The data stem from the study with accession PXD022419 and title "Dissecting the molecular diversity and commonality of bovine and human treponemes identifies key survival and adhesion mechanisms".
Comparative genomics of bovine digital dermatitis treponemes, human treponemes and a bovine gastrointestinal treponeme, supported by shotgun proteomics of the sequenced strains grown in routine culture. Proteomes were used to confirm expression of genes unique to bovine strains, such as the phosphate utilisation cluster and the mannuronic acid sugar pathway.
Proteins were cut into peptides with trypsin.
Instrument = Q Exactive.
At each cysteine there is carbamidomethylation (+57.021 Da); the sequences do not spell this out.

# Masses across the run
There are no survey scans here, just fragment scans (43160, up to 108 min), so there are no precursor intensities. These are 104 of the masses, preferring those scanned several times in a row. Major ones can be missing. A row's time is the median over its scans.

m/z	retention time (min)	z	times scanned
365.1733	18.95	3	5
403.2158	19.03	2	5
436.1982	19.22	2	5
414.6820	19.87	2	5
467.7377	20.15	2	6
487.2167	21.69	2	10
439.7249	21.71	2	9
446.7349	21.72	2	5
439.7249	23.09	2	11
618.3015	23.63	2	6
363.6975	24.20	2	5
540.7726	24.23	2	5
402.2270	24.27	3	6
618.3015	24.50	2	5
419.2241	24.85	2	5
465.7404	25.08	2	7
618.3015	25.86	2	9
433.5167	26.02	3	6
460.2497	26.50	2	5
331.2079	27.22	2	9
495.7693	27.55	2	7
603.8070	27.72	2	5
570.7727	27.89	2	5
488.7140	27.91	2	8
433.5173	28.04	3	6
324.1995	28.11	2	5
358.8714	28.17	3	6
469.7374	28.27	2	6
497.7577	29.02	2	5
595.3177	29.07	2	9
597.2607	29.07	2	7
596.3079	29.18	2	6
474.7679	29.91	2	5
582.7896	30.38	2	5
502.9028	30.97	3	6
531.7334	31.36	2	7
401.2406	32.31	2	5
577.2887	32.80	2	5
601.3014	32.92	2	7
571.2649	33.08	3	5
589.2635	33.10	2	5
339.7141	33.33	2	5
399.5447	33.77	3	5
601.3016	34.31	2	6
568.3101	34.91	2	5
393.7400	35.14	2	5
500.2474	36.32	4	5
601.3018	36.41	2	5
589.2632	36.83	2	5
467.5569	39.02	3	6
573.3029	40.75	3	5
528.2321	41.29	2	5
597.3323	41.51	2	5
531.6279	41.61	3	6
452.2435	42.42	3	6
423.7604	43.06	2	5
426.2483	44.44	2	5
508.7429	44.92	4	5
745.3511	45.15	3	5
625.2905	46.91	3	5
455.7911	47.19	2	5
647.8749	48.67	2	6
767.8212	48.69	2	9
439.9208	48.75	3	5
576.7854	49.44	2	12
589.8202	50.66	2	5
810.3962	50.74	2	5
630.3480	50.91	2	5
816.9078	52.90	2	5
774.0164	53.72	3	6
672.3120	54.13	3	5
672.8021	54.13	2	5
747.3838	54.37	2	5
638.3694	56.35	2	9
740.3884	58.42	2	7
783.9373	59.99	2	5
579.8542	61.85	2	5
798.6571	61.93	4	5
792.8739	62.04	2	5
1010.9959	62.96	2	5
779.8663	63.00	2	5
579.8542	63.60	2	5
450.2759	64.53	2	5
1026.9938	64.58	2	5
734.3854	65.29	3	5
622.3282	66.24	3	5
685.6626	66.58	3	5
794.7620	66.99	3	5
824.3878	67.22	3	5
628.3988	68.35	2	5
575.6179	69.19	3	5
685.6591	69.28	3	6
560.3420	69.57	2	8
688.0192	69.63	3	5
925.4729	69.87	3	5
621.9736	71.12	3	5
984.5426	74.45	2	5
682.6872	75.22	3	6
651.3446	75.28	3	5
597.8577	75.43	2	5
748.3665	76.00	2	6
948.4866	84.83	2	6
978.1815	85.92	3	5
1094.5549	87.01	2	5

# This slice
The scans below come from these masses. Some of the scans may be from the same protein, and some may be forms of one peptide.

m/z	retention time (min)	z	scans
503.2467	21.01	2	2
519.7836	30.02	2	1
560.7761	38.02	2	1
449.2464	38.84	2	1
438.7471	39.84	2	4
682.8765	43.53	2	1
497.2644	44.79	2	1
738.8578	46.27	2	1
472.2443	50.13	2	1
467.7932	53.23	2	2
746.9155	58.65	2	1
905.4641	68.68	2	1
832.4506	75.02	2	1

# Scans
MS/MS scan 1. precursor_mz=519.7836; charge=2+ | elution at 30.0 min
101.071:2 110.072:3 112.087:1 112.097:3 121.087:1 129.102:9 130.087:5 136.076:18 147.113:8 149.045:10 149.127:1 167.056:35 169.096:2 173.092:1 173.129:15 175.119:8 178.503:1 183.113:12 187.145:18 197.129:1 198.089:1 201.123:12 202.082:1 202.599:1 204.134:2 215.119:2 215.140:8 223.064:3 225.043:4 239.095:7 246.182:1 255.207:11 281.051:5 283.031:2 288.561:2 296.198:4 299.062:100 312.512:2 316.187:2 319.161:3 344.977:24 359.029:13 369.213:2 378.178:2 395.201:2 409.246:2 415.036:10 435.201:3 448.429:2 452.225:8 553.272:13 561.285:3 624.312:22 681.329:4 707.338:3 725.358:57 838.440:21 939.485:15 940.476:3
Sequence: VTITATGYGR [99%]
Source protein: (R)-hydroxyglutaryl-CoA dehydratase activator (hgdC, S6A7Z2, Treponema pedis)
Peaks accounted for: {"R-NH3 immonium": 112.09, "Y immonium": 136.08, "internal TA": 173.09, "a2": 173.13, "y1": 175.12, "b2-H2O": 183.11, "internal TI-CO": 187.15, "internal TI-H2O": 197.13, "b2": 201.12, "internal TI": 215.14, "b3-H2O": 296.20, "internal TIT": 316.19, "y3-NH3": 378.18, "y3": 395.20, "y4-NH3": 435.20, "y4": 452.23, "y5": 553.27, "y6": 624.31, "y7": 725.36, "y8": 838.44, "y9": 939.49}

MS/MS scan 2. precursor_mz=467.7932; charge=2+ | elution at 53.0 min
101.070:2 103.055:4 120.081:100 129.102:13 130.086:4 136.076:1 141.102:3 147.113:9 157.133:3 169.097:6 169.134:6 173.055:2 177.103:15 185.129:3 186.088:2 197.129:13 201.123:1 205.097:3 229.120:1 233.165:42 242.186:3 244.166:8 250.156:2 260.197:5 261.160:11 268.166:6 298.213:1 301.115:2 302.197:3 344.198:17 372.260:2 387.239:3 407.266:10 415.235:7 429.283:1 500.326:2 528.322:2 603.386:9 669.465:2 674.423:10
Sequence: FLAPVFIK [99%]
Source protein: YggT family protein (TPE_0885, S6A3A3, Treponema pedis)
Peaks accounted for: {"F immonium": 120.08, "y1-H2O": 129.10, "y1-NH3": 130.09, "internal AP-CO": 141.10, "y1": 147.11, "internal LA-CO": 157.13, "internal AP": 169.10, "internal PV-CO": 169.13, "internal LA": 185.13, "internal PV": 197.13, "a2": 233.17, "y2-H2O": 242.19, "y2": 260.20, "b2": 261.16, "internal APV": 268.17, "y5(2+)": 302.20, "internal PVF": 344.20, "y3": 407.27, "internal APVF": 415.24, "a5": 500.33, "b5": 528.32, "y5": 603.39, "y6": 674.42}

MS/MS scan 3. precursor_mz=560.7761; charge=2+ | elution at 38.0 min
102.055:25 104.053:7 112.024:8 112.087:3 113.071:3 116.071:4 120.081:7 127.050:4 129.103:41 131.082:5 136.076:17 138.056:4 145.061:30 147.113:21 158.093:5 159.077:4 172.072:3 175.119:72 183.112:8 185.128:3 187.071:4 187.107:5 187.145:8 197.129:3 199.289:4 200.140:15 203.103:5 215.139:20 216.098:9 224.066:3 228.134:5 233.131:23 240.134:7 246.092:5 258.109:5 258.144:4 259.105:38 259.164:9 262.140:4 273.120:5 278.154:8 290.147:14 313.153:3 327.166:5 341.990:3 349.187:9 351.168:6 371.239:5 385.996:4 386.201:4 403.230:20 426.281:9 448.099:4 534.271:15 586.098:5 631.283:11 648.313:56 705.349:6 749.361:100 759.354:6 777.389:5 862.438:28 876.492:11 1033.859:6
Sequence: SGNLTNMLDR [99%]
Source protein: YggT family protein (TPE_0885, S6A3A3, Treponema pedis)
Peaks accounted for: {"M immonium": 104.05, "R-NH3 immonium": 112.09, "b2-H2O": 127.05, "b2": 145.06, "y1-NH3": 158.09, "internal GN": 172.07, "y1": 175.12, "internal LT-CO": 187.15, "internal LT-H2O": 197.13, "internal NL-CO": 200.14, "internal LT": 215.14, "internal TN": 216.10, "internal NL": 228.13, "internal NM": 246.09, "b3": 259.11, "y2-NH3": 273.12, "y2": 290.15, "y3-NH3": 386.20, "y3": 403.23, "y4": 534.27, "y5-NH3": 631.28, "y5": 648.31, "y6": 749.36, "y7": 862.44}

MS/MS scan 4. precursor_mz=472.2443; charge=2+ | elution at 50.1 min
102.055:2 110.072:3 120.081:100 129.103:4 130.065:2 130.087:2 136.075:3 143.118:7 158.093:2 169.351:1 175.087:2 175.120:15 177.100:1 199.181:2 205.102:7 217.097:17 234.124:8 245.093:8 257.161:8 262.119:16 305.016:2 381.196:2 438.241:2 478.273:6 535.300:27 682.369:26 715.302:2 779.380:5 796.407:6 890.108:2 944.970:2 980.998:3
Sequence: FNFGGFVR [99%]
Source protein: Adenylate/guanylate cyclase catalytic (TPE_0982, S5ZZ44, Treponema pedis)
Peaks accounted for: {"F immonium": 120.08, "y1-NH3": 158.09, "y1": 175.12, "a2": 234.12, "b2-NH3": 245.09, "y2-NH3": 257.16, "b2": 262.12, "a3": 381.20, "y5": 535.30, "y6": 682.37, "y7-NH3": 779.38, "y7": 796.41}

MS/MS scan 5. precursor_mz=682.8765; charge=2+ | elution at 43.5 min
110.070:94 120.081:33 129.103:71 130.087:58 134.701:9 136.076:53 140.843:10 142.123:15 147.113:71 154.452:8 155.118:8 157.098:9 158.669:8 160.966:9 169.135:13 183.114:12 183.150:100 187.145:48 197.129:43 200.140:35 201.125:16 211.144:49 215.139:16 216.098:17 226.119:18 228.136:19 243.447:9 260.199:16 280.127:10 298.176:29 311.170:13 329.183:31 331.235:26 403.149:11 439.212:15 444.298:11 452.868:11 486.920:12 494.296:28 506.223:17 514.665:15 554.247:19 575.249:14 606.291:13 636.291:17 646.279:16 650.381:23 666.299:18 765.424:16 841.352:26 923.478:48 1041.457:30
Sequence: LTNLSADGVYAIK [99%]
Source protein: Adenylate/guanylate cyclase catalytic (TPE_0982, S5ZZ44, Treponema pedis)
Peaks accounted for: {"y1-H2O": 129.10, "y1-NH3": 130.09, "Y immonium": 136.08, "y1": 147.11, "a2": 187.15, "b2-H2O": 197.13, "b2": 215.14, "y2": 260.20, "b3-H2O": 311.17, "b3": 329.18, "y3": 331.24, "y4": 494.30, "y6": 650.38, "y7": 765.42, "y9": 923.48}

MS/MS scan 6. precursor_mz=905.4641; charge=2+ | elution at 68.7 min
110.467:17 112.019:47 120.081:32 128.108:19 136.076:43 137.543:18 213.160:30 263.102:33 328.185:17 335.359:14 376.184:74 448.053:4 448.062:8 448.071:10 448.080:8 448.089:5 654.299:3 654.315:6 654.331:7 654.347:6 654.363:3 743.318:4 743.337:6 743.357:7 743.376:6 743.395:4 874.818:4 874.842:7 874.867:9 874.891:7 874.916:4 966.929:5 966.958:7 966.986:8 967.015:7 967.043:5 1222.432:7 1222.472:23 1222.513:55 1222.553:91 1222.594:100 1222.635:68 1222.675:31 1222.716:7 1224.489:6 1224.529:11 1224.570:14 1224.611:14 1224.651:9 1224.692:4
Sequence: FDLVIPGIPDNYGYAR [90%]
Source protein: Uncharacterized protein (TPE_2508, S5ZX05, Treponema pedis)
Peaks accounted for: {"F immonium": 120.08, "Y immonium": 136.08, "b2": 263.10, "internal DLV": 328.19, "b3": 376.18, "y6": 743.36, "y11": 1222.59}

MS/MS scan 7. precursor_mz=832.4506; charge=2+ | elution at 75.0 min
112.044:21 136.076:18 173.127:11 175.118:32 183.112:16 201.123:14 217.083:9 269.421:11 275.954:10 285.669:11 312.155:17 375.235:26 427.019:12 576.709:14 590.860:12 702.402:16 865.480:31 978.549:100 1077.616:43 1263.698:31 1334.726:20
Sequence: LSEADAVLYLVDLSR [99%]
Source protein: GTPase Era (era, S6A4D9, Treponema pedis)
Peaks accounted for: {"Y immonium": 136.08, "a2": 173.13, "y1": 175.12, "b2-H2O": 183.11, "b2": 201.12, "internal SE": 217.08, "b3-H2O": 312.16, "y3": 375.24, "y6": 702.40, "y7": 865.48, "y8": 978.55, "y9": 1077.62, "y11": 1263.70, "y12": 1334.73}

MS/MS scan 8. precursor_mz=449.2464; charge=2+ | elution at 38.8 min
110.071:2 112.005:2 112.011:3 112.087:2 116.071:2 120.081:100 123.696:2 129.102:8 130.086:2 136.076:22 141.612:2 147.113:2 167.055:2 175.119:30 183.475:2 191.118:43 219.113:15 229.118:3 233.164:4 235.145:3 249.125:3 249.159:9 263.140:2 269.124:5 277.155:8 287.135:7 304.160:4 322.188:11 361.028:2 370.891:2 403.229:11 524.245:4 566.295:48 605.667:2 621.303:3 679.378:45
Sequence: AFLYVER [99%]
Source protein: GTPase Era (era, S6A4D9, Treponema pedis)
Peaks accounted for: {"R-NH3 immonium": 112.09, "F immonium": 120.08, "Y immonium": 136.08, "y1": 175.12, "a2": 191.12, "b2": 219.11, "internal VE": 229.12, "internal YV-CO": 235.15, "internal LY-CO": 249.16, "internal YV": 263.14, "internal LY": 277.16, "y2-NH3": 287.14, "y2": 304.16, "y3": 403.23, "y4": 566.30, "y5": 679.38}

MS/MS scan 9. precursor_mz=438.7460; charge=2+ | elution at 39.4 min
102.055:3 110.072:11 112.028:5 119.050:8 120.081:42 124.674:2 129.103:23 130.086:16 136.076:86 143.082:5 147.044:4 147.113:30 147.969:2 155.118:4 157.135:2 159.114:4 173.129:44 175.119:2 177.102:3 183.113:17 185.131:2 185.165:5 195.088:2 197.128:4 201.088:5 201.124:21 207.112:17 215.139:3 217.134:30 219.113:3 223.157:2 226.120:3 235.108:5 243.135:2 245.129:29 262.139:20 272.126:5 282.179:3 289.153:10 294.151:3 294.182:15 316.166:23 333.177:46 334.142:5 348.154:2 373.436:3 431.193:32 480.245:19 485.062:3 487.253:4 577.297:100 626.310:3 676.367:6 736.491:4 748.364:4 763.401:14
Sequence: ISVPFADK [99%]
Source protein: (R)-hydroxyglutaryl-CoA dehydratase activator (hgdC, S6A7Z2, Treponema pedis)
Peaks accounted for: {"F immonium": 120.08, "y1-H2O": 129.10, "y1-NH3": 130.09, "y1": 147.11, "a2": 173.13, "b2-H2O": 183.11, "internal VP": 197.13, "b2": 201.12, "internal PF-CO": 217.13, "internal FA": 219.11, "internal PF": 245.13, "y2": 262.14, "b3-H2O": 282.18, "y5(2+)": 289.15, "internal PFA": 316.17, "y3": 333.18, "internal FAD": 334.14, "internal PFAD": 431.19, "y4": 480.25, "y5": 577.30, "y6": 676.37, "y7": 763.40}

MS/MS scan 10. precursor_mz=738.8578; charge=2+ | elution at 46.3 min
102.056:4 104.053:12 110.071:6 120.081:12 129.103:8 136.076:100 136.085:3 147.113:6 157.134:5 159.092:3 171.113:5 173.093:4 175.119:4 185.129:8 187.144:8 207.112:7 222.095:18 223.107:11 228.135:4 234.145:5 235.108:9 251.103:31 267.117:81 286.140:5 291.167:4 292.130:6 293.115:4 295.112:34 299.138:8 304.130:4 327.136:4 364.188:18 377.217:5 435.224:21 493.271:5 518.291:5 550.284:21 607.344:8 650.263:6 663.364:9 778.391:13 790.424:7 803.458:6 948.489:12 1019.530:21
Sequence: MYYAGIDIGSTASK [99%]
Source protein: (R)-hydroxyglutaryl-CoA dehydratase activator (hgdC, S6A7Z2, Treponema pedis)
Peaks accounted for: {"M immonium": 104.05, "y1-H2O": 129.10, "Y immonium": 136.08, "y1": 147.11, "internal GI": 171.11, "internal TA": 173.09, "internal YA-CO": 207.11, "y2": 234.15, "internal YA": 235.11, "a2": 267.12, "internal GID": 286.14, "internal YAG": 292.13, "b2": 295.11, "internal YY-CO": 299.14, "internal YY": 327.14, "y5": 493.27, "y6": 550.28, "y7": 663.36, "y8": 778.39, "y10": 948.49, "y11": 1019.53}

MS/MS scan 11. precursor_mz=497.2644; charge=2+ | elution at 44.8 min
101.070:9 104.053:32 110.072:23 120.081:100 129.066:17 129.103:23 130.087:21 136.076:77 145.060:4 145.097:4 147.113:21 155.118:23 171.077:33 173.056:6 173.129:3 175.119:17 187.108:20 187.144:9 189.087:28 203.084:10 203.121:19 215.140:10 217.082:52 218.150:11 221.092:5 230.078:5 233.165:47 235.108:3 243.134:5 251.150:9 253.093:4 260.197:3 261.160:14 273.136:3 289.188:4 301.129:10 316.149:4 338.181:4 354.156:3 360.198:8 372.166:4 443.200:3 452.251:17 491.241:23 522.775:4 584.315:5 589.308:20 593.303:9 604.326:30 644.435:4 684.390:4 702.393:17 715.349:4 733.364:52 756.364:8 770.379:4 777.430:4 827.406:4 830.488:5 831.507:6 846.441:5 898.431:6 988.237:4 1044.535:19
Sequence: FLEIMANR [99%]
Source protein: (R)-hydroxyglutaryl-CoA dehydratase activator (hgdC, S6A7Z2, Treponema pedis)
Peaks accounted for: {"M immonium": 104.05, "F immonium": 120.08, "y1": 175.12, "a2": 233.17, "b2": 261.16, "y3": 360.20, "y4": 491.24, "y5": 604.33, "y6": 733.36}
Likely also present: TDVMGDGLLHYAAK (3+), giving y1 147.11, b2 217.08, y2 218.15, y3 289.19, b3 316.15, y4 452.25, y5 589.31, y6 702.39

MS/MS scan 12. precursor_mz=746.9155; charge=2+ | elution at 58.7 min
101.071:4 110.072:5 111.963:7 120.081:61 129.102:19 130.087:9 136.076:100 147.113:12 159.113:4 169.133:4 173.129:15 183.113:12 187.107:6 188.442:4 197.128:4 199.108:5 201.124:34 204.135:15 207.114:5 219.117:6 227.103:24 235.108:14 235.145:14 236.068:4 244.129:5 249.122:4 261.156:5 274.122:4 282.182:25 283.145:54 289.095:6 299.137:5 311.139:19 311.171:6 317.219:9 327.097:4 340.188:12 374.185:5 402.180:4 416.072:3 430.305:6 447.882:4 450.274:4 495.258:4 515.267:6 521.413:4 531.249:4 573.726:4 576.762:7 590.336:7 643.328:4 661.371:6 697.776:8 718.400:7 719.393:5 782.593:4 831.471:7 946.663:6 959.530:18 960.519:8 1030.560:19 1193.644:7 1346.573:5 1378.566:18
Sequence: LSVYAGALGACLLGK [99%]
Source protein: (R)-hydroxyglutaryl-CoA dehydratase activator (hgdC, S6A7Z2, Treponema pedis)
Peaks accounted for: {"y1-H2O": 129.10, "y1-NH3": 130.09, "Y immonium": 136.08, "y1": 147.11, "a2": 173.13, "b2-H2O": 183.11, "y2-NH3": 187.11, "b2": 201.12, "y2": 204.14, "internal YA-CO": 207.11, "internal YA": 235.11, "internal CL": 274.12, "b3-H2O": 282.18, "internal GAC": 289.10, "y3": 317.22, "internal LGAC": 402.18, "y4": 430.31, "y5": 590.34, "y6": 661.37, "y7": 718.40, "y8": 831.47, "y10": 959.53, "y11": 1030.56, "y12": 1193.64}

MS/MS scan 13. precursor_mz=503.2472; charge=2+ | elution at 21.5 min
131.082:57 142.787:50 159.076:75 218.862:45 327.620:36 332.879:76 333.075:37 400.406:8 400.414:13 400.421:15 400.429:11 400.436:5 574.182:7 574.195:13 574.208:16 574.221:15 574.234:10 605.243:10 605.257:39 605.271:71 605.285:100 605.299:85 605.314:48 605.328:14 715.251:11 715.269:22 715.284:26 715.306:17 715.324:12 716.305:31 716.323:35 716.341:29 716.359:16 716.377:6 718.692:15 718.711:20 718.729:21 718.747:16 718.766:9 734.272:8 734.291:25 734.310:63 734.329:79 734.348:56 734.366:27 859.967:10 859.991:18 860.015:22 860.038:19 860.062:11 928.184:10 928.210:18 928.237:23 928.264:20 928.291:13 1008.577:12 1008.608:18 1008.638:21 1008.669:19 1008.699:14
Sequence: TGLETEAER [90%]
Source protein: Adenylate/guanylate cyclase catalytic (TPE_0982, S5ZZ44, Treponema pedis)
Peaks accounted for: {"a2": 131.08, "b2": 159.08, "y5": 605.29, "y6-H2O": 716.32, "y6": 734.33}

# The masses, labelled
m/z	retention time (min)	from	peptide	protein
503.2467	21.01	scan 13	TGLETEAER	Adenylate/guanylate cyclase catalytic (S5ZZ44)
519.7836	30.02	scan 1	VTITATGYGR	hgdC
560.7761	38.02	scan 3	SGNLTNMLDR	YggT family protein (S6A3A3)
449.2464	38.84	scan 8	AFLYVER	era
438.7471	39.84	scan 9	ISVPFADK	hgdC
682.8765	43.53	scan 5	LTNLSADGVYAIK	Adenylate/guanylate cyclase catalytic (S5ZZ44)
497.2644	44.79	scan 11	FLEIMANR	hgdC
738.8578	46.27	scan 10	MYYAGIDIGSTASK	hgdC
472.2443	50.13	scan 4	FNFGGFVR	Adenylate/guanylate cyclase catalytic (S5ZZ44)
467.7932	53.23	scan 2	FLAPVFIK	YggT family protein (S6A3A3)
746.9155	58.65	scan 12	LSVYAGALGACLLGK	hgdC
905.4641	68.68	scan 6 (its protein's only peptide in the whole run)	FDLVIPGIPDNYGYAR	Uncharacterized protein (S5ZX05) (rests on one peptide)
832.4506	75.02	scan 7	LSEADAVLYLVDLSR	era

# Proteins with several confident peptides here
- Scans 1, 9, 10, 11 and 12: 5 peptides of (R)-hydroxyglutaryl-CoA dehydratase activator (hgdC, S6A7Z2, Treponema pedis). These scans cover residues 1-14, 57-74, 130-137 and 236-250 of its 250 residues.
- Scans 2 and 3: 2 peptides of YggT family protein (TPE_0885, S6A3A3, Treponema pedis). These scans cover residues 129-146 of its 193 residues.
- Scans 4, 5 and 13: 3 peptides of Adenylate/guanylate cyclase catalytic (TPE_0982, S5ZZ44, Treponema pedis). These scans cover residues 97-109, 455-463 and 601-608 of its 624 residues.
- Scans 7 and 8: 2 peptides of GTPase Era (era, S6A4D9, Treponema pedis). These scans cover residues 80-94 and 230-236 of its 294 residues.